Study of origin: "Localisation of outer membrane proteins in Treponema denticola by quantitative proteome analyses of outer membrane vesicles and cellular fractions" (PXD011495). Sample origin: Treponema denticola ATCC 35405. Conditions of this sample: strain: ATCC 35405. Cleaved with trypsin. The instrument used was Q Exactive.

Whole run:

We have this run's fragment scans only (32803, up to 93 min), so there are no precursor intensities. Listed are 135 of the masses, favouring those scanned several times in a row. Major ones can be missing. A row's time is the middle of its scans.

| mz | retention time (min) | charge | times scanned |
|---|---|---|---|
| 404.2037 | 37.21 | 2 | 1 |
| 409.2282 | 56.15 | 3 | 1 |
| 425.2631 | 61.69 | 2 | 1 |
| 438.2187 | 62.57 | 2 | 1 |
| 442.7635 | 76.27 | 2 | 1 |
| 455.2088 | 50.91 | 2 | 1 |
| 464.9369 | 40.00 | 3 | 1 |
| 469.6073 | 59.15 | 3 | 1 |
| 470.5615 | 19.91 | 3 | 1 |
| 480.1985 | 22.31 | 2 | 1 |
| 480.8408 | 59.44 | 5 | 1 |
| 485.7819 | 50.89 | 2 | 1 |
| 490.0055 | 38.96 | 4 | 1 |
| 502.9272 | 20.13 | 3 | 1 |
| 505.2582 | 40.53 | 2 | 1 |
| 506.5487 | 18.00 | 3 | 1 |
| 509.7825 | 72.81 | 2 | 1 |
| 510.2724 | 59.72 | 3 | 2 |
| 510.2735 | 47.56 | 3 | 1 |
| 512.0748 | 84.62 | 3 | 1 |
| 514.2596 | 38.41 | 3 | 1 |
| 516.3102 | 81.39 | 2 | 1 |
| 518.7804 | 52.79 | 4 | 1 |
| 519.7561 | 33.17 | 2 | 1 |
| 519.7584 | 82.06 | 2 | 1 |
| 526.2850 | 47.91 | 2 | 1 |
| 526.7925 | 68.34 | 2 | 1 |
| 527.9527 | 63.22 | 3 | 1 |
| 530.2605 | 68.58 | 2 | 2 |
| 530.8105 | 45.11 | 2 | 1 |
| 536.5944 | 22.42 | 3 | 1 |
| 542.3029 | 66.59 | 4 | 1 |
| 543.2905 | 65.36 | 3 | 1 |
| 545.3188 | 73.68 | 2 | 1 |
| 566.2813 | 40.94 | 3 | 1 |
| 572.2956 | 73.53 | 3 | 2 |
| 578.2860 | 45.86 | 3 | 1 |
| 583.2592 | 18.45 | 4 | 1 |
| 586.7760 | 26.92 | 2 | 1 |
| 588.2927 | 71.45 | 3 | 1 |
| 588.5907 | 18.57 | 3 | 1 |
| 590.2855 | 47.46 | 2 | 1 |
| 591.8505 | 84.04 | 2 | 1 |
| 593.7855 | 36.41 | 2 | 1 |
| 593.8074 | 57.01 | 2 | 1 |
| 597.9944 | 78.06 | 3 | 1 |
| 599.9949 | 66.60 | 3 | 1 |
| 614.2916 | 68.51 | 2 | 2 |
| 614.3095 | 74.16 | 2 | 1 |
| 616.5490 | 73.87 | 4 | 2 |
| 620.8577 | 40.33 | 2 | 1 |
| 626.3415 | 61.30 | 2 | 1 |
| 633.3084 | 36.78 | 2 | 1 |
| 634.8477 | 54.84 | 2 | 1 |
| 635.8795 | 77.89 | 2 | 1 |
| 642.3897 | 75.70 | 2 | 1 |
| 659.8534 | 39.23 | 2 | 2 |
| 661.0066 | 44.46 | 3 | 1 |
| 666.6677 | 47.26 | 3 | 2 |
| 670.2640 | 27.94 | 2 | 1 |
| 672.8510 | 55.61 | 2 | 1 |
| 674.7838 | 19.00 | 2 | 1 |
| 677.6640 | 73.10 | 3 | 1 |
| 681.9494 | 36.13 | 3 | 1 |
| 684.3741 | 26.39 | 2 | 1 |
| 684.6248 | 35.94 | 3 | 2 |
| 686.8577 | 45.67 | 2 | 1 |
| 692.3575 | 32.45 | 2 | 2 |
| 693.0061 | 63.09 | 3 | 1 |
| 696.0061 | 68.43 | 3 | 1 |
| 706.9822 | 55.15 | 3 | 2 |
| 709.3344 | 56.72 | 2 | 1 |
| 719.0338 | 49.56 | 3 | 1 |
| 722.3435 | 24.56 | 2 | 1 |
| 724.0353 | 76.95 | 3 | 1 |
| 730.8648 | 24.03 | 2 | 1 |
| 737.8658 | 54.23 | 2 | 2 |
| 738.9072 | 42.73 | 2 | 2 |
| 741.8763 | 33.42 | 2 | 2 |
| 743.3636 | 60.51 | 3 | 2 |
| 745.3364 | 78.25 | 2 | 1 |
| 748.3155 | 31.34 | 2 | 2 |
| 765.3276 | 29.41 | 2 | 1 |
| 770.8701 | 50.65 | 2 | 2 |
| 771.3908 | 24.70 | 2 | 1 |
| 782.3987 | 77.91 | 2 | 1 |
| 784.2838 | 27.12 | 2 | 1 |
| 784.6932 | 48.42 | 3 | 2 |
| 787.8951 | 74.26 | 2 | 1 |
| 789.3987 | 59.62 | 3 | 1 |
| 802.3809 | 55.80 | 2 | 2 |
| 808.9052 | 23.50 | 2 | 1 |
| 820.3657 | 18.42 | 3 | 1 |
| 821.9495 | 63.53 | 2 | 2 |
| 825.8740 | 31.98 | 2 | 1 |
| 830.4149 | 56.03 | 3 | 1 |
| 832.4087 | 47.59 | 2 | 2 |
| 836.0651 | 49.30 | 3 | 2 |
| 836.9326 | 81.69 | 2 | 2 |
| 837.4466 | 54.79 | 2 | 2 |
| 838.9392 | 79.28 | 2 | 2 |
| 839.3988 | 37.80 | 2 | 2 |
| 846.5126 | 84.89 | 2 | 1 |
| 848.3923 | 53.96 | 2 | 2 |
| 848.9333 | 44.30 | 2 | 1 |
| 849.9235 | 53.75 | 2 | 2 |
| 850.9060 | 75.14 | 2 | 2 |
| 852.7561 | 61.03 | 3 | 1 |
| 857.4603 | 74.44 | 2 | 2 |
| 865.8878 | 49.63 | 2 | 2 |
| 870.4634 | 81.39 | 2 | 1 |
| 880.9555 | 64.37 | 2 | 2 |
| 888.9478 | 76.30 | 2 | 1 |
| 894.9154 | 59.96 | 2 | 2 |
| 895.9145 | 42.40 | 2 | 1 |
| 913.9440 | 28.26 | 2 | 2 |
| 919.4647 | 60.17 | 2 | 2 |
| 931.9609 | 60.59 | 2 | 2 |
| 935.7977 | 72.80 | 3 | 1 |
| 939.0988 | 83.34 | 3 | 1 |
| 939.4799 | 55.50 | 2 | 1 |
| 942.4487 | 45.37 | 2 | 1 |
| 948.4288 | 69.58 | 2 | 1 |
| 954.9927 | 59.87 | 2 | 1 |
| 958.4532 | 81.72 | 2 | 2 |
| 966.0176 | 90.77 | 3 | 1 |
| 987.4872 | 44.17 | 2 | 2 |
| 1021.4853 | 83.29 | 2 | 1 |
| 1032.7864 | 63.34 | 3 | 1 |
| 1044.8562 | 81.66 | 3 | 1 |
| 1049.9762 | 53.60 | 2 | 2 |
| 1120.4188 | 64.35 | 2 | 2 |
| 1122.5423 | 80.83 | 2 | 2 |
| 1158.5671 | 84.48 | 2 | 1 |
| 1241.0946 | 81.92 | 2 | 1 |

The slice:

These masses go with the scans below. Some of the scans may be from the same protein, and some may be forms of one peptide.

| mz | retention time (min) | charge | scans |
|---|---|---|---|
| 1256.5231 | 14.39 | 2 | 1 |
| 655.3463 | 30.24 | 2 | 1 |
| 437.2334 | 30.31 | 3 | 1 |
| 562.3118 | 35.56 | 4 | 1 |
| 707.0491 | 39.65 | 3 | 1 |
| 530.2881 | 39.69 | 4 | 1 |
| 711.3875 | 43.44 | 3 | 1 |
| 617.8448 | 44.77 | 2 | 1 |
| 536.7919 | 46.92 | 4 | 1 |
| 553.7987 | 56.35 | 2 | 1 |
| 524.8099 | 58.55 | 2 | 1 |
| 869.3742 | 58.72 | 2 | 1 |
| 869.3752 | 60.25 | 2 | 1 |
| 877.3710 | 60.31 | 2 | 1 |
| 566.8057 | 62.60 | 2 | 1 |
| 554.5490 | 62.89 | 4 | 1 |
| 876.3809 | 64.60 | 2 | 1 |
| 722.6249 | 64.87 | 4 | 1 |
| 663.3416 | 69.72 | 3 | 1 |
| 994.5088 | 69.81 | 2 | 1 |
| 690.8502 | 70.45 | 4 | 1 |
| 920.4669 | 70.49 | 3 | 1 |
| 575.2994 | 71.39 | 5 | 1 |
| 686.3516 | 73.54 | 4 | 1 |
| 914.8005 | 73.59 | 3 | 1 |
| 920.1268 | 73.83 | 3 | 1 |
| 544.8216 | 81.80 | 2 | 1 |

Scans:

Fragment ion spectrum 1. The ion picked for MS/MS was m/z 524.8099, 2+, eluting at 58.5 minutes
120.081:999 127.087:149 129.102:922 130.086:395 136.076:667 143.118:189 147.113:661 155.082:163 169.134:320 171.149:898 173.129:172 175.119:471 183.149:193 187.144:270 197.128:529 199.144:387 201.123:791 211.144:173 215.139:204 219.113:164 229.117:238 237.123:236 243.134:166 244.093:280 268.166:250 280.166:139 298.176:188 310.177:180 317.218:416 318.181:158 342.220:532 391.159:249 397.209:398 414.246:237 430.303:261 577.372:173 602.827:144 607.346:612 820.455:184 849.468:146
Peptide: unassigned

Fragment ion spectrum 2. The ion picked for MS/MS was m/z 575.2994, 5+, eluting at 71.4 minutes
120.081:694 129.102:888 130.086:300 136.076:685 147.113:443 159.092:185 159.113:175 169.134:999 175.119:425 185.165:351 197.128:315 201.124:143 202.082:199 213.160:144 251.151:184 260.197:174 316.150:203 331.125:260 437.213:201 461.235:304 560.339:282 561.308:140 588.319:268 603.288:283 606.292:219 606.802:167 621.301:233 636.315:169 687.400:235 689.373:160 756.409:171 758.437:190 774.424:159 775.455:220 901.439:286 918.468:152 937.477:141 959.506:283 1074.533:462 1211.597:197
Peptide: KMSQLVSVPVSNELFHN(+0.98)GNVEAWKR at M+2
Est. probability: 0.90
Source protein: Uncharacterized protein (TDE_0843, Q73PF6)
Assigned peaks: immonium F (120.081) | y(9) (1074.533) | y(1) (175.119) | y(15)(2+) (901.439) | y(8) (959.506) | y(4) (560.339) | b(5) (588.319) | int SNE (331.125) | y(10)(2+) (606.292) | y(10) (1211.597) | immonium W (159.092) | b(7)-H2O (756.409) | y(5) (689.373) | b(7) (774.424)

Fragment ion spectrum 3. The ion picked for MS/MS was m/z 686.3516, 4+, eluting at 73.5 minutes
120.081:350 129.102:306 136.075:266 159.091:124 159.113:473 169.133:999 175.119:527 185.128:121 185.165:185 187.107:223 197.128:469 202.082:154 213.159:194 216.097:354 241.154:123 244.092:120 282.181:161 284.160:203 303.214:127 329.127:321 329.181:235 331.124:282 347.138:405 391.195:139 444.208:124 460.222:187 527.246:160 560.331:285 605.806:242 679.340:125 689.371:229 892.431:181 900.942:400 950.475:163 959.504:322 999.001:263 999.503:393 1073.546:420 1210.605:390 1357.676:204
Peptide: MSQLVSVPVSNELFHNGNVEAWKR at M+1
Est. probability: 0.99
Source protein: Uncharacterized protein (TDE_0843, Q73PF6)
Assigned peaks: int VP-CO (169.133) | y(1) (175.119) | int VS-CO (159.113) | int VP (197.128) | y(9) (1073.546) | b(3) (347.138) | y(15)(2+) (900.942) | y(17)(2+) 13C (999.503) | y(10) (1210.605) | int SQ (216.097) | immonium F (120.081) | y(8) (959.504) | b(3)-H2O (329.127) | y(4) (560.331) | int SNE (331.124) | y(17)(2+) (999.001) | y(10)(2+) (605.806) | int SQL (329.181) | y(5) (689.371) | int VS (187.107) | y(11) (1357.676) | int SVP (284.160) | int LV (213.159) | b(4) (460.222) | int LV-CO (185.165) | y(15)-NH3(2+) (892.431) | y(16)(2+) (950.475) | int PVSNE (527.246) | int SN (202.082) | y(2) (303.214) | y(11)(2+) (679.340) | immonium W (159.091) | int SNEL (444.208) | int NE (244.092)

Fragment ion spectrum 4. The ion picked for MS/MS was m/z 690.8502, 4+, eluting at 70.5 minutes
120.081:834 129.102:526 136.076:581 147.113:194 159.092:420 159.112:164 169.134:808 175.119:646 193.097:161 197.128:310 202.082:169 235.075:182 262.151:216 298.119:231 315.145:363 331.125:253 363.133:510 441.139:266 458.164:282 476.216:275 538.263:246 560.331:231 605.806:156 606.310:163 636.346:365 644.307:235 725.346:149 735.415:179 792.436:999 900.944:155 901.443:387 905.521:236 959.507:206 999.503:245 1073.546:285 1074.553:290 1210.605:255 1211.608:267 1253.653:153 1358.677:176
Peptide: M(+15.99)SQLVSVPVSN(+0.98)ELFHNGNVEAWKR at M+2
Est. probability: 0.80
Could also be: M(+15.99)SQLVSVPVSNELFHNGNVEAWKR at M+3 [0.10]
Source protein: Uncharacterized protein (TDE_0843, Q73PF6)
Assigned peaks under the best match: immonium F (120.081) | y(1) (175.119) | b(3) (363.133) | immonium W (159.092) | y(15)(2+) (901.443) | y(9) 13C (1074.553) | y(9) (1073.546) | b(4) (476.216) | y(10) 13C (1211.608) | y(10) (1210.605) | y(17)(2+) (999.503) | b(6)-H2O (644.307) | y(4) (560.331) | y(8) (959.507) | b(2) (235.075) | y(10)(2+) 13C (606.310) | y(10)(2+) (605.806) | y(22)-H2O(2+) (1253.653)

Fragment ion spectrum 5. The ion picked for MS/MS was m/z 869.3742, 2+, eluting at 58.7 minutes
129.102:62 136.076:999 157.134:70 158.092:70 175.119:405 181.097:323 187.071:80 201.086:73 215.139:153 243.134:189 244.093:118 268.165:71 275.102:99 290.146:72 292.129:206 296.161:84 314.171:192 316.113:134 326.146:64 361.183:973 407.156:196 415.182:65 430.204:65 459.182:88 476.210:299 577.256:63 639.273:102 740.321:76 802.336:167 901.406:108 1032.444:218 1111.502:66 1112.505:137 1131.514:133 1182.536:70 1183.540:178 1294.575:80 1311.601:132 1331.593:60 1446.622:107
Peptide: YQDAEVMVYYDGER
Est. probability: 0.99
Source protein: Uncharacterized protein (TDE_0843, Q73PF6)
Assigned peaks: immonium Y (136.076) | y(3) (361.183) | y(1) (175.119) | y(4) (476.210) | y(8) (1032.444) | b(2) (292.129) | b(3) (407.156) | y(6) (802.336) | int DAE (316.113) | y(9) (1131.514) | int QD (244.093) | y(7) (901.406) | y(12) (1446.622) | y(5) (639.273) | b(2)-NH3 (275.102) | y(4)-NH3 (459.182) | int DA (187.071) | int AE (201.086) | y(1)-NH3 (158.092) | int DAEV (415.182) | y(11) (1331.593)

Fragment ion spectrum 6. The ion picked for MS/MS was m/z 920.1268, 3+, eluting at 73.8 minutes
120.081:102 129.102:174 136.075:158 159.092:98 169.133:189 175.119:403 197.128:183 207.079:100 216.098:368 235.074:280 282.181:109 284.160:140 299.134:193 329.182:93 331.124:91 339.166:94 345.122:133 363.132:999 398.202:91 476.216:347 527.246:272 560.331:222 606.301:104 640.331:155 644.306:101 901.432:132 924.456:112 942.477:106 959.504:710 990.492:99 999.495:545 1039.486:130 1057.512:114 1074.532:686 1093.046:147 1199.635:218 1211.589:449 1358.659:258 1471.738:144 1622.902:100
Peptide: M(+15.99)SQLVSVPVSNELFHN(+0.98)GNVEAWKR
Est. probability: 0.99
Source protein: Uncharacterized protein (TDE_0843, Q73PF6)
Assigned peaks: b(3) (363.132) | y(8) (959.504) | y(9) (1074.532) | y(17)(2+) (999.495) | y(10) (1211.589) | y(1) (175.119) | int SQ (216.098) | b(4) (476.216) | b(2) (235.074) | int PVSNE (527.246) | y(11) (1358.659) | y(4) (560.331) | b(3)-CH4SO (299.134) | int VP-CO (169.133) | int VP (197.128) | int PVSNEL (640.331) | y(12) (1471.738) | int SVP (284.160) | b(3)-H2O (345.122) | y(15)(2+) (901.432) | y(9)-NH3 (1057.512) | y(8)-NH3 (942.477) | y(10)(2+) (606.301) | immonium F (120.081) | b(6)-H2O (644.306) | a(2) (207.079) | y(17)-H2O(2+) (990.492) | immonium W (159.092) | int SQL (329.182) | int PVSN (398.202) | int SNE (331.124)

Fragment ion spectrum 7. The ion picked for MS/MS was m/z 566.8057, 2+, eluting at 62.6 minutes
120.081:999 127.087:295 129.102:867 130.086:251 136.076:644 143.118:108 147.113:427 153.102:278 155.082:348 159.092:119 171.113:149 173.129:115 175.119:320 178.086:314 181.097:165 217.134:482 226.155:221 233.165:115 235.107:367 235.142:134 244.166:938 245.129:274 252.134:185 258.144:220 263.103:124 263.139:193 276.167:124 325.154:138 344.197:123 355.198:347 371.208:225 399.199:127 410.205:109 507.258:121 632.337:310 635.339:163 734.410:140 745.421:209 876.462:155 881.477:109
Peptide: (+26.02)-AGPFVYVEPK
Est. probability: 0.90
Source protein: Uncharacterized protein (TDE_0843, Q73PF6)
Assigned peaks: immonium F (120.081) | y(2) (244.166) | y(1)-H2O (129.102) | immonium Y (136.076) | int PF-CO (217.134) | y(1) (147.113) | b(2) (155.082) | y(3)-H2O (355.198) | a(2) (127.087) | int PF (245.129) | y(1)-NH3 (130.086) | a(4) (371.208) | y(2)-H2O (226.155) | int VY (263.139) | b(3) (252.134) | y(5) (635.339) | y(6) (734.410) | int VY-CO (235.142) | b(4) (399.199) | int PFV (344.197) | int PFVY (507.258) | int FVY (410.205) | y(7) (881.477)

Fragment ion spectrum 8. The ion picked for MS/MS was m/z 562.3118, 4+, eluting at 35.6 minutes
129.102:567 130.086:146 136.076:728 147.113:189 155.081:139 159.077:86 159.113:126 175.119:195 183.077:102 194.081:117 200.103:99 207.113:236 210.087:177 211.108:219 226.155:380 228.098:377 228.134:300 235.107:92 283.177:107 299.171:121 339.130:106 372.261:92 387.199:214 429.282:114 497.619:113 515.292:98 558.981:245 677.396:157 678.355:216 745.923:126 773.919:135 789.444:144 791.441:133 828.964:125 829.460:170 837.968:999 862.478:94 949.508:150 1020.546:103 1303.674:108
Peptide: VQASSVPSHLERPSAVATGPKK
Est. probability: 0.90
Source protein: Uncharacterized protein (TDE_0843, Q73PF6)
Assigned peaks: y(16)(2+) (837.968) | y(1)-H2O (129.102) | int PK (226.155) | b(2) (228.134) | y(16)(3+) (558.981) | b(2)-NH3 (211.108) | y(1) (147.113) | y(16)-NH3(2+) (829.460) | y(13)(2+) (677.396) | y(1)-NH3 (130.086) | y(15)(2+) (789.444) | int GP (155.081) | y(14)(2+) (745.923) | y(16)-H2O(2+) (828.964) | b(3) (299.171) | y(4) (429.282) | y(14)(3+) (497.619) | int GPK (283.177) | int QA (200.103) | y(3) (372.261) | int AS (159.077)

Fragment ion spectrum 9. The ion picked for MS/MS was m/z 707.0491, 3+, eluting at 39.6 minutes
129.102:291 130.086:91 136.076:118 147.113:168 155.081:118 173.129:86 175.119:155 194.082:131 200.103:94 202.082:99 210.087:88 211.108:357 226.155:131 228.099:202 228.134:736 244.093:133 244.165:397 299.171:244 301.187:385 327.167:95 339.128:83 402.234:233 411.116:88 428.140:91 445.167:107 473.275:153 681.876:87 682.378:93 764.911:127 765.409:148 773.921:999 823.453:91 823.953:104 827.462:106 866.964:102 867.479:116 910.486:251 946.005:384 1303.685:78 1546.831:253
Peptide: VQASSVPSHLERPSAVATGPK at M+1
Est. probability: 0.99
Source protein: Uncharacterized protein (TDE_0843, Q73PF6)
Assigned peaks: y(15)(2+) (773.921) | b(2) (228.134) | y(2) (244.165) | y(3) (301.187) | y(19)(2+) (946.005) | b(2)-NH3 (211.108) | y(1)-H2O (129.102) | y(15) (1546.831) | y(18)(2+) (910.486) | b(3) (299.171) | y(4) (402.234) | y(1) (147.113) | y(5) (473.275) | y(15)-NH3(2+) (765.409) | y(2)-H2O (226.155) | int GP (155.081) | y(9) (827.462) | y(16)(2+) 13C (823.953) | y(17)(2+) (866.964) | int ATGP (327.167) | int QA (200.103) | y(13)(2+) 13C (682.378) | y(1)-NH3 (130.086) | y(16)(2+) (823.453) | y(13)(2+) (681.876)

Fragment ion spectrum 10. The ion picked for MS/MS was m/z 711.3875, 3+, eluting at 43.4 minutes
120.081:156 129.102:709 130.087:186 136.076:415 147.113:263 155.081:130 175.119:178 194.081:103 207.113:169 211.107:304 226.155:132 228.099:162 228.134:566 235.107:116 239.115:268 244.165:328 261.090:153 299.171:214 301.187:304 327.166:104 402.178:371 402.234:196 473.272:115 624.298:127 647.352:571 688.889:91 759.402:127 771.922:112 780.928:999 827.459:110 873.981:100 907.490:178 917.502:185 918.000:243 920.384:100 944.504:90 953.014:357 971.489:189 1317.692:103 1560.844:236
Relative to scan 8, the neutral mass is about 114.08 Da lighter. Shared peaks include that scan's b(2), b(3) and y(1). Shifted by that mass, divided by the ion's charge: scan 8's y(14)(2+) to 688.889 (y(13)(2+) here), y(16)(2+) to 780.928 (y(15)(2+) here).
Peptide: VQASSVPSHLE(+14.02)RPSAVATGPK
Est. probability: 0.85
Source protein: Uncharacterized protein (TDE_0843, Q73PF6)
Assigned peaks: y(15)(2+) (780.928) | y(1)-H2O (129.102) | b(2) (228.134) | y(19)(2+) (953.014) | y(2) (244.165) | b(2)-NH3 (211.107) | y(3) (301.187) | y(1) (147.113) | y(18)(2+) 13C (918.000) | b(3) (299.171) | y(4) (402.234) | y(1)-NH3 (130.087) | y(18)(2+) (917.502) | b(18)-H2O(2+) (907.490) | y(2)-H2O (226.155) | int GP (155.081) | y(5) (473.272) | y(15)-H2O(2+) (771.922) | y(9) (827.459) | int ATGP (327.166) | y(17)(2+) (873.981) | y(13)(2+) (688.889) | y(19)-NH3(2+) (944.504)

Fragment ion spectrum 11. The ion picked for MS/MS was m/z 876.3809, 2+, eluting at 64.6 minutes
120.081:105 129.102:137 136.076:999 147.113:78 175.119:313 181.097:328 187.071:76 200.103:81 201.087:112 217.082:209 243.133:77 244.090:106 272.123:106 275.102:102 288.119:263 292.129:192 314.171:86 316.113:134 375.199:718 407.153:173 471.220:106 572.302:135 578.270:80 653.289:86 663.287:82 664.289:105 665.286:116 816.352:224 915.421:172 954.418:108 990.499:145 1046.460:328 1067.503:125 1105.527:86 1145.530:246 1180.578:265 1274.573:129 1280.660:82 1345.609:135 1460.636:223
Relative to scan 5, this peptide measures about 14.01 Da heavier. Shared peaks include scan 5's b(2), b(3) and y(1). Shifted by that mass: scan 5's y(3) to 375.199, y(5) to 653.289, y(6) to 816.352, y(7) to 915.421, y(8) to 1046.460.
Peptide: YQDAEVMVYYDGE(+14.02)R
Est. probability: 0.90
Source protein: Uncharacterized protein (TDE_0843, Q73PF6)
Assigned peaks: immonium Y (136.076) | y(3) (375.199) | y(8) (1046.460) | y(1) (175.119) | y(9) (1145.530) | y(6) (816.352) | y(12) (1460.636) | b(2) (292.129) | b(3) (407.153) | y(7) (915.421) | y(11) (1345.609) | int DAE (316.113) | y(10) (1274.573) | int AE (201.087) | int QD (244.090) | b(2)-NH3 (275.102) | y(5) (653.289) | int DA (187.071)

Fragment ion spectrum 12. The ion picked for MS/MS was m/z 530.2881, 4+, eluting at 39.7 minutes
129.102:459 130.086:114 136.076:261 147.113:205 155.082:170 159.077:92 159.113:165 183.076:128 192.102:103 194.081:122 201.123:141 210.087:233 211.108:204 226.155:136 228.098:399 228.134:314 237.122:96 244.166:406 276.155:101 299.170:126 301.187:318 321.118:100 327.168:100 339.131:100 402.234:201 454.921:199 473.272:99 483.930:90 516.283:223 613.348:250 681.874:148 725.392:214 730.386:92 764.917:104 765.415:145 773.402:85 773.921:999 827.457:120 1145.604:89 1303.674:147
Relative to scan 10, this peptide measures about 14.02 Da lighter. Shared peaks include scan 10's b(2), b(3), y(1), y(2), y(3), y(4), y(5) and y(9). Moved by the same mass, divided by the ion's charge: scan 10's y(13)(2+) to 681.874, y(15)(2+) to 773.921.
Peptide: VQASSVPSHLERPSAVATGPK
Est. probability: 0.99
Source protein: Uncharacterized protein (TDE_0843, Q73PF6)
Assigned peaks: y(15)(2+) (773.921) | y(1)-H2O (129.102) | y(2) (244.166) | y(3) (301.187) | b(2) (228.134) | y(12)(2+) (613.348) | y(15)(3+) (516.283) | y(14)(2+) (725.392) | y(1) (147.113) | b(2)-NH3 (211.108) | y(4) (402.234) | y(13)(3+) (454.921) | int GP (155.082) | y(13)(2+) (681.874) | y(15)-H2O(2+) 13C (765.415) | y(2)-H2O (226.155) | b(3) (299.170) | y(9) (827.457) | y(1)-NH3 (130.086) | y(15)-H2O(2+) (764.917) | int ATGP (327.168) | y(5) (473.272) | int AS (159.077) | y(14)(3+) (483.930)

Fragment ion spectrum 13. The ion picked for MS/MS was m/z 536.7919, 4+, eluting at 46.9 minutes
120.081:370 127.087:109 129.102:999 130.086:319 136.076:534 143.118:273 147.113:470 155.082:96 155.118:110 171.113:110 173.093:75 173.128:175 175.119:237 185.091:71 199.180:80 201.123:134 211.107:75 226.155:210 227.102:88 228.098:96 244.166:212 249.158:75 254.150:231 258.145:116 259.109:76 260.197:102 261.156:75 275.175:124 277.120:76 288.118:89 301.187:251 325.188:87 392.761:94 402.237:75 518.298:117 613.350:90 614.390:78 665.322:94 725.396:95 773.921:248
Peptide: (+26.02)-VQASSVPSHLERPSAVATGPK
Est. probability: 0.40
Source protein: Uncharacterized protein (TDE_0843, Q73PF6), if the peptide is right
Assigned peaks: y(1)-H2O (129.102) | y(1) (147.113) | y(1)-NH3 (130.086) | y(3) (301.187) | y(15)(2+) (773.921) | b(2) (254.150) | y(2) (244.166) | a(2) (226.155) | int SAV (258.145) | y(14)(2+) (725.396) | y(12)(2+) (613.350) | b(3) (325.188) | y(4) (402.237)

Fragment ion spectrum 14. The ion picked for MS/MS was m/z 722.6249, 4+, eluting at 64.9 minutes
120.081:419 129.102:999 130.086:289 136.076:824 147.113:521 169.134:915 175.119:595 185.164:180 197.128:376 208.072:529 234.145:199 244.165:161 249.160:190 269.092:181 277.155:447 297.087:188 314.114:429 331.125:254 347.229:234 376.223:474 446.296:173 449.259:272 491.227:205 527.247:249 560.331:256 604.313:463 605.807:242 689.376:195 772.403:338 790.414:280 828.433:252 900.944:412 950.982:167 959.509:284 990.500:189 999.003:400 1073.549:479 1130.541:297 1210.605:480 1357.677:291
Peptide: KM(+15.99)SQLVSVPVSNELFHNGNVEAWKR at M+2
Est. probability: 0.99
Source protein: Uncharacterized protein (TDE_0843, Q73PF6)
Assigned peaks: y(1) (175.119) | y(10) (1210.605) | y(9) (1073.549) | b(5) (604.313) | immonium F (120.081) | y(15)(2+) (900.944) | y(17)(2+) (999.003) | b(7)-H2O (772.403) | y(11) (1357.677) | y(8) (959.509) | b(7) (790.414) | y(4) (560.331) | int SNE (331.125) | int PVSNE (527.247) | y(10)(2+) (605.807) | b(4) (491.227) | y(5) (689.376) | y(17)-NH3(2+) (990.500)

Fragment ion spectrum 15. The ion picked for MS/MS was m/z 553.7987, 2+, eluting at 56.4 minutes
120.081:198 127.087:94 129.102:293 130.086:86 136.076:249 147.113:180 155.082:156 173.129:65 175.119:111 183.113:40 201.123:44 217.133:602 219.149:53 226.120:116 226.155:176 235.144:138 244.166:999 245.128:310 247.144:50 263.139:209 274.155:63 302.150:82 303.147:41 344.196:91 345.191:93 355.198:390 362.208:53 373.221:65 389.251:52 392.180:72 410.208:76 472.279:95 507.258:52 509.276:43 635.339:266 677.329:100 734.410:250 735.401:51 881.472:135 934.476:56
Against scan 7, the neutral mass is about 26.01 Da lighter. Shared peaks include scan 7's y(1), y(2), y(5), y(6) and y(7). Moved by the same mass: that scan's b(3) to 226.120.
Peptide: AGPFVYVEPK
Est. probability: 0.99
Source protein: Uncharacterized protein (TDE_0843, Q73PF6)
Assigned peaks: y(2) (244.166) | int PF-CO (217.133) | y(3)-H2O (355.198) | int PF (245.128) | y(1)-H2O (129.102) | y(5) (635.339) | y(6) (734.410) | immonium Y (136.076) | int VY (263.139) | immonium F (120.081) | y(1) (147.113) | y(2)-H2O (226.155) | int GP (155.082) | int VY-CO (235.144) | y(7) (881.472) | b(3) (226.120) | y(4) (472.279) | int GP-CO (127.087) | int PFV (344.196) | y(1)-NH3 (130.086) | int GPF (302.150) | int FVY (410.208) | int YVE (392.180) | int VYV (362.208) | int FV-CO (219.149) | int PFVY (507.258) | int FV (247.144) | y(9)-H2O(2+) (509.276)

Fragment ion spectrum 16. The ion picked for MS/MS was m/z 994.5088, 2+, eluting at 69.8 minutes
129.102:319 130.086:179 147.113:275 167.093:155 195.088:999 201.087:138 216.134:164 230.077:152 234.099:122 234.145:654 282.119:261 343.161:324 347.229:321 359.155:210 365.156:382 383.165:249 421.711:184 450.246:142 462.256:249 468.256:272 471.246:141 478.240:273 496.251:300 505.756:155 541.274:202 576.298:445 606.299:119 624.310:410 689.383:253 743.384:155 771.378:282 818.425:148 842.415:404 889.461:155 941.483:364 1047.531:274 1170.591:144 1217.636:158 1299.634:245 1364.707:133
Peptide: HGSTIQFAVSAAEINDLSK
Est. probability: 0.99
Source protein: Uncharacterized protein (TDE_0843, Q73PF6)
Assigned peaks: b(2) (195.088) | y(2) (234.145) | y(5) (576.298) | b(6) (624.310) | b(8) (842.415) | b(4)-H2O (365.156) | b(9) (941.483) | int IND (343.161) | y(3) (347.229) | y(1)-H2O (129.102) | b(5) (496.251) | b(7) (771.378) | y(1) (147.113) | y(10) (1047.531) | b(5)-H2O (478.240) | a(5) (468.256) | b(3) (282.119) | y(6) (689.383) | y(4) (462.256) | b(4) (383.165) | b(13) (1299.634) | int SAAE (359.155) | b(11)-H2O(2+) (541.274) | y(1)-NH3 (130.086) | y(2)-H2O (216.134) | y(12) (1217.636) | a(2) (167.093) | a(7) (743.384) | y(8) (889.461) | b(10)-H2O(2+) (505.756) | int ND (230.077) | y(7) (818.425) | b(12) (1170.591) | b(9)(2+) (471.246) | int AE (201.087) | y(13) (1364.707) | b(6)-H2O (606.299)

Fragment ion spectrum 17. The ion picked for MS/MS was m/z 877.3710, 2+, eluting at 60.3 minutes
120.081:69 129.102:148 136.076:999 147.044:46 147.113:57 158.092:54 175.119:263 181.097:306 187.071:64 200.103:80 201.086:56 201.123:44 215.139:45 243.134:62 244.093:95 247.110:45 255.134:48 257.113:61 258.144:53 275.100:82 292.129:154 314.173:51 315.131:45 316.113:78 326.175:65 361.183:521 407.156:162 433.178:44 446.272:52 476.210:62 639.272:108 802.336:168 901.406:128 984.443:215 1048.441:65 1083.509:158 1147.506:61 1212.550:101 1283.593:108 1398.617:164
Compared with scan 5, the neutral mass is about 15.99 Da heavier. Shared peaks include that scan's b(2), b(3), y(1), y(3), y(4), y(5), y(6) and y(7). Shifted by that mass: that scan's y(8) to 1048.441, y(9) to 1147.506.
Peptide: YQDAEVM(+15.99)VYYDGER
Est. probability: 0.99
Source protein: Uncharacterized protein (TDE_0843, Q73PF6)
Assigned peaks: immonium Y (136.076) | y(3) (361.183) | y(1) (175.119) | y(8)-CH4SO (984.443) | y(6) (802.336) | y(12)-CH4SO (1398.617) | b(3) (407.156) | y(9)-CH4SO (1083.509) | b(2) (292.129) | y(7) (901.406) | y(5) (639.272) | y(11)-CH4SO (1283.593) | y(10)-CH4SO (1212.550) | int QD (244.093) | b(2)-NH3 (275.100) | int DAE (316.113) | y(8) (1048.441) | int DA (187.071) | y(4) (476.210) | y(9) (1147.506) | int AE (201.086) | y(1)-NH3 (158.092) | int QDA (315.131) | int VM(+15.99) (247.110)

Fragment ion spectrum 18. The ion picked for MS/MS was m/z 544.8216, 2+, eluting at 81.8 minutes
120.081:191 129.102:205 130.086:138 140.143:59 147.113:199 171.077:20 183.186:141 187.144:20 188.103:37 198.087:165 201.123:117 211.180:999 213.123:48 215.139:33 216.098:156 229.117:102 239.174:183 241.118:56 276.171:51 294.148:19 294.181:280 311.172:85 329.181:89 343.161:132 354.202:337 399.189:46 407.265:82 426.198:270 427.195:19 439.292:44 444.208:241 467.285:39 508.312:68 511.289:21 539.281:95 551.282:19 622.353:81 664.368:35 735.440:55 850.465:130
Peptide: (+26.02)-IVDINTLFK
Est. probability: 0.85
Source protein: Uncharacterized protein (TDE_0843, Q73PF6)
Assigned peaks: a(2) (211.180) | b(3) (354.202) | y(2) (294.181) | int DINT (444.208) | y(1)-H2O (129.102) | y(1) (147.113) | immonium F (120.081) | b(2) (239.174) | int NT-H2O (198.087) | int NT (216.098) | y(1)-NH3 (130.086) | int DIN (343.161) | y(7) (850.465) | int DI-CO (201.123) | int DI (229.117) | int INT (329.181) | int INT-H2O (311.172) | y(3) (407.265) | y(5) (622.353) | y(4) (508.312) | y(6) (735.440) | y(2)-H2O (276.171) | a(4) (439.292) | b(4) (467.285) | int NT-CO (188.103) | b(6)-H2O (664.368) | int TL (215.139) | int TL-CO (187.144)

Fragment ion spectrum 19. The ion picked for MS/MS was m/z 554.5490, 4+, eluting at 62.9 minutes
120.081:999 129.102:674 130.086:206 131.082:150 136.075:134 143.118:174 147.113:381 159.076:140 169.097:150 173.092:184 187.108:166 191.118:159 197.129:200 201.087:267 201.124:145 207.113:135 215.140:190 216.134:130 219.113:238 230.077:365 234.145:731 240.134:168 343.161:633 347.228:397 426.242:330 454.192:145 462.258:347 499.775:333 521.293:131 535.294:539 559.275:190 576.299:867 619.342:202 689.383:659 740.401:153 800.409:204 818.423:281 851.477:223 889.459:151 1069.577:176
Relative to scan 16, the neutral mass is about 227.16 Da heavier. The peaks in common include that scan's y(1), y(2), y(3), y(4), y(5), y(6), y(7) and y(8). Moved by the same mass: scan 16's b(6) to 851.477 (b(8) here), b(8) to 1069.577 (b(10) here).
Peptide: VKHGSTIQFAVSAAEINDLSK
Est. probability: 0.99
Source protein: Uncharacterized protein (TDE_0843, Q73PF6)
Assigned peaks: immonium F (120.081) | y(5) (576.299) | y(2) (234.145) | y(1)-H2O (129.102) | y(6) (689.383) | int IND (343.161) | b(10)(2+) (535.294) | y(3) (347.228) | y(1) (147.113) | int ND (230.077) | y(4) (462.258) | b(9)(2+) (499.775) | b(8)(2+) (426.242) | y(7) (818.423) | int AE (201.087) | int FA (219.113) | b(8) (851.477) | y(1)-NH3 (130.086) | y(7)-H2O (800.409) | b(12)-H2O(2+) (619.342) | int TI-H2O (197.129) | y(5)-NH3 (559.275) | int TI (215.140) | int AE-CO (173.092) | b(10) (1069.577) | int VS (187.108) | int FA-CO (191.118) | y(8) (889.459) | int SA-CO (131.082) | int VS-H2O (169.097) | int LS (201.124) | int SA (159.076) | y(2)-H2O (216.134)

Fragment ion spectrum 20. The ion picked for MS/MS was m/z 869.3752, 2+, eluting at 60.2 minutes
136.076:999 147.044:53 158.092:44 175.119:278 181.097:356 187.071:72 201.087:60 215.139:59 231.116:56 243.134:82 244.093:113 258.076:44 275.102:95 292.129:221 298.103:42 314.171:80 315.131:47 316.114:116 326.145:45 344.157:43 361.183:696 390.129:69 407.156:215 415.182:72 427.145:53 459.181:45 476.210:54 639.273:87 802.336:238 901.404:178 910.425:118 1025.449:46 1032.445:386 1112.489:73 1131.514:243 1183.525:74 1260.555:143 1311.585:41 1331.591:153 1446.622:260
The same precursor as scan 5, but 2 min later. Shared peaks include that scan's y(4), y(5), y(6), y(7), y(8), y(9), y(11) and y(12).
Peptide: YQDAEVMVYYDGER
Est. probability: 0.99
Source protein: Uncharacterized protein (TDE_0843, Q73PF6)
Assigned peaks: immonium Y (136.076) | y(3) (361.183) | y(8) (1032.445) | y(1) (175.119) | y(12) (1446.622) | y(9) (1131.514) | y(6) (802.336) | b(2) (292.129) | b(3) (407.156) | y(7) (901.404) | y(11) (1331.591) | y(10) (1260.555) | int DAE (316.114) | int QD (244.093) | b(2)-NH3 (275.102) | y(5) (639.273) | int DAEV (415.182) | int DA (187.071) | b(3)-NH3 (390.129) | int AE (201.087) | int VM (231.116) | y(4) (476.210) | int QDA (315.131) | y(4)-NH3 (459.181) | y(1)-NH3 (158.092) | y(3)-NH3 (344.157) | int DAE-H2O (298.103)

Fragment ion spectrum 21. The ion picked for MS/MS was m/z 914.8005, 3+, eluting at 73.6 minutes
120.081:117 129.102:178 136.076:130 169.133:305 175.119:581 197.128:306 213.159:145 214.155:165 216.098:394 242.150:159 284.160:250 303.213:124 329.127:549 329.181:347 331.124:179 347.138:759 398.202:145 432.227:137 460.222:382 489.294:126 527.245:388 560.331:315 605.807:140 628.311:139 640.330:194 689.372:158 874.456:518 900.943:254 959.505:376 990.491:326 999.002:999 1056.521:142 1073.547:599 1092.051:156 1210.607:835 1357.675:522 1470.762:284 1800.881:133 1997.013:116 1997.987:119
Peptide: MSQLVSVPVSNELFHNGNVEAWKR at M+1
Est. probability: 0.99
Source protein: Uncharacterized protein (TDE_0843, Q73PF6)
Assigned peaks: y(17)(2+) (999.002) | y(10) (1210.607) | b(3) (347.138) | y(9) (1073.547) | y(1) (175.119) | b(3)-H2O (329.127) | y(11) (1357.675) | int SQ (216.098) | int PVSNE (527.245) | b(4) (460.222) | y(8) (959.505) | int SQL (329.181) | y(17)-NH3(2+) (990.491) | y(4) (560.331) | int VP (197.128) | int VP-CO (169.133) | y(12) (1470.762) | y(15)(2+) (900.943) | int SVP (284.160) | int PVSNEL (640.330) | int SNE (331.124) | int QL-CO (214.155) | int QL (242.150) | y(5) (689.372) | y(19)(2+) (1092.051) | int LV (213.159) | int PVSN (398.202) | y(9)-NH3 (1056.521) | y(10)(2+) (605.807) | b(6)-H2O (628.311) | a(4) (432.227) | y(15) (1800.881) | y(3) (489.294) | y(2) (303.213) | immonium F (120.081) | y(17) (1997.013)

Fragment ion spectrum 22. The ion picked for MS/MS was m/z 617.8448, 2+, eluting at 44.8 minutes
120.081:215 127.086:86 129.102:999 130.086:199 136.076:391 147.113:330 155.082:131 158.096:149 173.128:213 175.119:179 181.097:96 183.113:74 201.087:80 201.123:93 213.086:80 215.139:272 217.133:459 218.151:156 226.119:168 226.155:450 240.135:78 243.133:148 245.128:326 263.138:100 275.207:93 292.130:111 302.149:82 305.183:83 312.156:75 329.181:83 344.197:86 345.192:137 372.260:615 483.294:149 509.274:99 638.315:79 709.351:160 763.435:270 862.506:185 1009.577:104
Relative to scan 15, this peptide measures about 128.09 Da heavier. Recurring here: that scan's b(3) and y(1). Shifted by that mass: scan 15's y(2) to 372.260 (y(3) here), y(5) to 763.435 (y(6) here), y(6) to 862.506 (y(7) here), y(7) to 1009.577 (y(8) here).
Peptide: AGPFVYVEPKK
Est. probability: 0.99
Source protein: Uncharacterized protein (TDE_0843, Q73PF6)
Assigned peaks: y(1)-H2O (129.102) | y(3) (372.260) | immonium Y (136.076) | y(1) (147.113) | y(6) (763.435) | immonium F (120.081) | y(1)-NH3 (130.086) | y(7) (862.506) | b(3) (226.119) | y(4)-H2O (483.294) | y(8) (1009.577) | int FVYV (509.274) | y(2) (275.207) | int PFV (344.197) | int GPF (302.149)

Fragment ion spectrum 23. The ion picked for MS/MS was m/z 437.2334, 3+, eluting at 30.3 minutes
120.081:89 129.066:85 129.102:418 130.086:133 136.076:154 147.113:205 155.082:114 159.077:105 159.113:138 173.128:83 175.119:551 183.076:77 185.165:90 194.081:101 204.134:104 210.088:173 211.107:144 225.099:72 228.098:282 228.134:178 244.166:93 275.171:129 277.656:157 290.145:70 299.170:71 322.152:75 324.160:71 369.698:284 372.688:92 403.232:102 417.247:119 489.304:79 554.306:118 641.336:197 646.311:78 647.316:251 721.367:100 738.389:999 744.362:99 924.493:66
Relative to scan 12, this peptide measures about 808.44 Da lighter. Shared peaks include scan 12's b(2) and b(3). Moved by the same mass, divided by the ion's charge: that scan's y(13)(2+) to 277.656 (y(4)(2+) here), y(15)(2+) to 369.698 (y(6)(2+) here).
Peptide: VQASSVPSHLER
Est. probability: 0.99
Source protein: Uncharacterized protein (TDE_0843, Q73PF6)
Assigned peaks: y(6) (738.389) | y(1) (175.119) | y(6)(2+) (369.698) | y(5) (641.336) | b(2) (228.134) | y(4)(2+) (277.656) | b(2)-NH3 (211.107) | y(3) (417.247) | y(4) (554.306) | int AS (159.077) | y(6)-NH3 (721.367) | int PSH (322.152) | int SH (225.099) | b(3) (299.170) | y(8) (924.493)

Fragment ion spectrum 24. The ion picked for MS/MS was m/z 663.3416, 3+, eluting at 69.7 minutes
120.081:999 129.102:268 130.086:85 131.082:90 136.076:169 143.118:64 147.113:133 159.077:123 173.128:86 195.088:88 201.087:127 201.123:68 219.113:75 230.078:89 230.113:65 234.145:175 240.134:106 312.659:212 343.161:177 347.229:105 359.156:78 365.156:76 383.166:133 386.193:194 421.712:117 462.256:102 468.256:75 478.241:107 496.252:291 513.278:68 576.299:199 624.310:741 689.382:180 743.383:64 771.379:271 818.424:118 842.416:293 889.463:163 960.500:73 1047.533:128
Same neutral mass as scan 16, at another charge and at about the same time. The peaks in common include scan 16's y(2), y(3), y(4), y(5), y(6), y(7), y(8) and y(10).
Peptide: HGSTIQFAVSAAEINDLSK
Est. probability: 0.99
Source protein: Uncharacterized protein (TDE_0843, Q73PF6)
Assigned peaks: immonium F (120.081) | b(6) (624.310) | b(8) (842.416) | b(5) (496.252) | b(7) (771.379) | y(1)-H2O (129.102) | b(6)(2+) (312.659) | y(5) (576.299) | b(7)(2+) (386.193) | y(6) (689.382) | int IND (343.161) | y(2) (234.145) | y(8) (889.463) | y(1) (147.113) | b(4) (383.166) | y(10) (1047.533) | int AE (201.087) | int SA (159.077) | y(7) (818.424) | b(8)(2+) (421.712) | b(5)-H2O (478.241) | y(3) (347.229) | y(4) (462.256) | int SA-CO (131.082) | int ND (230.078) | b(2) (195.088) | int LS-CO (173.128) | y(1)-NH3 (130.086) | int SAAE (359.156) | b(4)-H2O (365.156) | int FA (219.113) | a(5) (468.256) | y(9) (960.500) | int LS (201.123) | int SAA (230.113) | a(7) (743.383)

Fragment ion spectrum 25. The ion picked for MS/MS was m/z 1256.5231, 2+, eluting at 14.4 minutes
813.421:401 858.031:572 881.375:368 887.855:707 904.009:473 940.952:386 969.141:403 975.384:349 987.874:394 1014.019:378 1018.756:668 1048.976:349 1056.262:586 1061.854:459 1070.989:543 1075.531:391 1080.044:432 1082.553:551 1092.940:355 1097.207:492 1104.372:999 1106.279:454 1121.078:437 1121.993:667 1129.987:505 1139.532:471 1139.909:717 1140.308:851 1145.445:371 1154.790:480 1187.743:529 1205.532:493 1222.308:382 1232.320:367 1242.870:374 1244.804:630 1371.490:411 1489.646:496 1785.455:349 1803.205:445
Peptide: no reliable match

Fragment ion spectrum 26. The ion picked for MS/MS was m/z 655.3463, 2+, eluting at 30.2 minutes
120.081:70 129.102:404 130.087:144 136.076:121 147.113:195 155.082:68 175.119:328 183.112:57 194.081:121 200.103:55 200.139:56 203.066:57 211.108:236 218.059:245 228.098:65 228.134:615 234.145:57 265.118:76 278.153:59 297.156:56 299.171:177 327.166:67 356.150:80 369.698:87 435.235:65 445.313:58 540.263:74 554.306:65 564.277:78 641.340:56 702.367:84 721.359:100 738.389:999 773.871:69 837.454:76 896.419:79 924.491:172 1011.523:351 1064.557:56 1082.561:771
Same neutral mass as scan 23, in a different charge state and at about the same time. Recurring here: that scan's b(2), b(3), y(1), y(4), y(5), y(6), y(6)(2+) and y(8).
Peptide: VQASSVPSHLER
Est. probability: 0.99
Source protein: Uncharacterized protein (TDE_0843, Q73PF6)
Assigned peaks: y(6) (738.389) | y(10) (1082.561) | b(2) (228.134) | y(9) (1011.523) | y(1) (175.119) | b(2)-NH3 (211.108) | b(3) (299.171) | y(8) (924.491) | y(6)-NH3 (721.359) | y(6)(2+) (369.698) | int PSHLE (564.277) | y(7) (837.454) | y(4) (554.306) | int PSHL (435.235) | a(2) (200.139) | y(10)-H2O (1064.557) | y(5) (641.340) | int QA (200.103)

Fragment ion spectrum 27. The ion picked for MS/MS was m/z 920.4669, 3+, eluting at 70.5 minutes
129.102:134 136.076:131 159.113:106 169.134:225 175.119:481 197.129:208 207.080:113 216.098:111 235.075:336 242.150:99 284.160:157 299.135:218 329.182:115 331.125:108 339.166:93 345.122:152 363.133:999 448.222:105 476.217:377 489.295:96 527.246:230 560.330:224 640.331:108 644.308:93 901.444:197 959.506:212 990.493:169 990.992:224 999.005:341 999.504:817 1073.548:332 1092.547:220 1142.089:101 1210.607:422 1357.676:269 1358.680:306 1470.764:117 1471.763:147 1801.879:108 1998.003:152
Peptide: M(+15.99)SQLVSVPVSN(+0.98)ELFHNGNVEAWKR at M+1
Est. probability: 0.90
Source protein: Uncharacterized protein (TDE_0843, Q73PF6)
Assigned peaks: b(3) (363.133) | y(17)(2+) (999.504) | y(1) (175.119) | y(10) (1210.607) | b(4) (476.217) | b(2) (235.075) | y(9) (1073.548) | y(11) 13C (1358.680) | y(11) (1357.676) | int VP-CO (169.134) | y(17)-H2O(2+) 13C (990.992) | y(4) (560.330) | y(19)(2+) (1092.547) | b(3)-CH4SO (299.135) | y(8) (959.506) | int VP (197.129) | y(17)-H2O(2+) (990.493) | int SVP (284.160) | b(3)-H2O (345.122) | y(12) 13C (1471.763) | y(12) (1470.764) | int SQL (329.182) | a(2) (207.080) | int SQ (216.098) | a(4) (448.222) | y(20)(2+) (1142.089) | int QL (242.150) | y(3) (489.295) | b(6)-H2O (644.308)

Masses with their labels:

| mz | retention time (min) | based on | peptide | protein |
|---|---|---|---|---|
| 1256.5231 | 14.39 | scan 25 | unknown | - |
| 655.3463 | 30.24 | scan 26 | VQASSVPSHLER | Uncharacterized protein (Q73PF6) |
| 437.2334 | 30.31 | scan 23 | VQASSVPSHLER | Uncharacterized protein (Q73PF6) |
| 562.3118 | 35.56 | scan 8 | VQASSVPSHLERPSAVATGPKK | Uncharacterized protein (Q73PF6) |
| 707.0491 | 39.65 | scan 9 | VQASSVPSHLERPSAVATGPK at M+1 | Uncharacterized protein (Q73PF6) |
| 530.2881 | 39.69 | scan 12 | VQASSVPSHLERPSAVATGPK | Uncharacterized protein (Q73PF6) |
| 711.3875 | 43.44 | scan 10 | VQASSVPSHLE(+14.02)RPSAVATGPK | Uncharacterized protein (Q73PF6) |
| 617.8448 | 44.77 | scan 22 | AGPFVYVEPKK | Uncharacterized protein (Q73PF6) |
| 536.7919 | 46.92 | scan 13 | (+26.02)-VQASSVPSHLERPSAVATGPK (only a guess) | Uncharacterized protein (Q73PF6), if the peptide is right |
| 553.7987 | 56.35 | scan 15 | AGPFVYVEPK | Uncharacterized protein (Q73PF6) |
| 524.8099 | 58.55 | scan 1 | unknown | - |
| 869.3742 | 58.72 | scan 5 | YQDAEVMVYYDGER | Uncharacterized protein (Q73PF6) |
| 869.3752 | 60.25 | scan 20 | YQDAEVMVYYDGER | Uncharacterized protein (Q73PF6) |
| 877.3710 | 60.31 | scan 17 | YQDAEVM(+15.99)VYYDGER | Uncharacterized protein (Q73PF6) |
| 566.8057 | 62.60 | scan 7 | (+26.02)-AGPFVYVEPK | Uncharacterized protein (Q73PF6) |
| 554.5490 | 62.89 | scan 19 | VKHGSTIQFAVSAAEINDLSK | Uncharacterized protein (Q73PF6) |
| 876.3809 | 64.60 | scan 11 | YQDAEVMVYYDGE(+14.02)R | Uncharacterized protein (Q73PF6) |
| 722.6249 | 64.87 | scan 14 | KM(+15.99)SQLVSVPVSNELFHNGNVEAWKR at M+2 | Uncharacterized protein (Q73PF6) |
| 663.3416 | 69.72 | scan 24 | HGSTIQFAVSAAEINDLSK | Uncharacterized protein (Q73PF6) |
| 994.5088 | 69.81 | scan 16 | HGSTIQFAVSAAEINDLSK | Uncharacterized protein (Q73PF6) |
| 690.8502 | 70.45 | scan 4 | M(+15.99)SQLVSVPVSN(+0.98)ELFHNGNVEAWKR at M+2 (uncertain) | Uncharacterized protein (Q73PF6) |
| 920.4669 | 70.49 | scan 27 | M(+15.99)SQLVSVPVSN(+0.98)ELFHNGNVEAWKR at M+1 | Uncharacterized protein (Q73PF6) |
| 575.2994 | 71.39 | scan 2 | KMSQLVSVPVSNELFHN(+0.98)GNVEAWKR at M+2 | Uncharacterized protein (Q73PF6) |
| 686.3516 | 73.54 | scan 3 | MSQLVSVPVSNELFHNGNVEAWKR at M+1 | Uncharacterized protein (Q73PF6) |
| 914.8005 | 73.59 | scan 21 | MSQLVSVPVSNELFHNGNVEAWKR at M+1 | Uncharacterized protein (Q73PF6) |
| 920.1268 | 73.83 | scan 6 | M(+15.99)SQLVSVPVSNELFHN(+0.98)GNVEAWKR | Uncharacterized protein (Q73PF6) |
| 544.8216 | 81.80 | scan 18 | (+26.02)-IVDINTLFK | Uncharacterized protein (Q73PF6) |

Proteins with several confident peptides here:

- Scans 2, 3, 4, 5, 6, 7, 8, 9, 10, 11, 12, 14, 15, 16, 17, 18, 19, 20, 21, 22, 23, 24, 26 and 27: 11 peptides of Uncharacterized protein (TDE_0843, Q73PF6). These scans cover residues 176-186, 213-258, 267-289 and 293-313 of its 341 residues. Scan 13 may belong here too.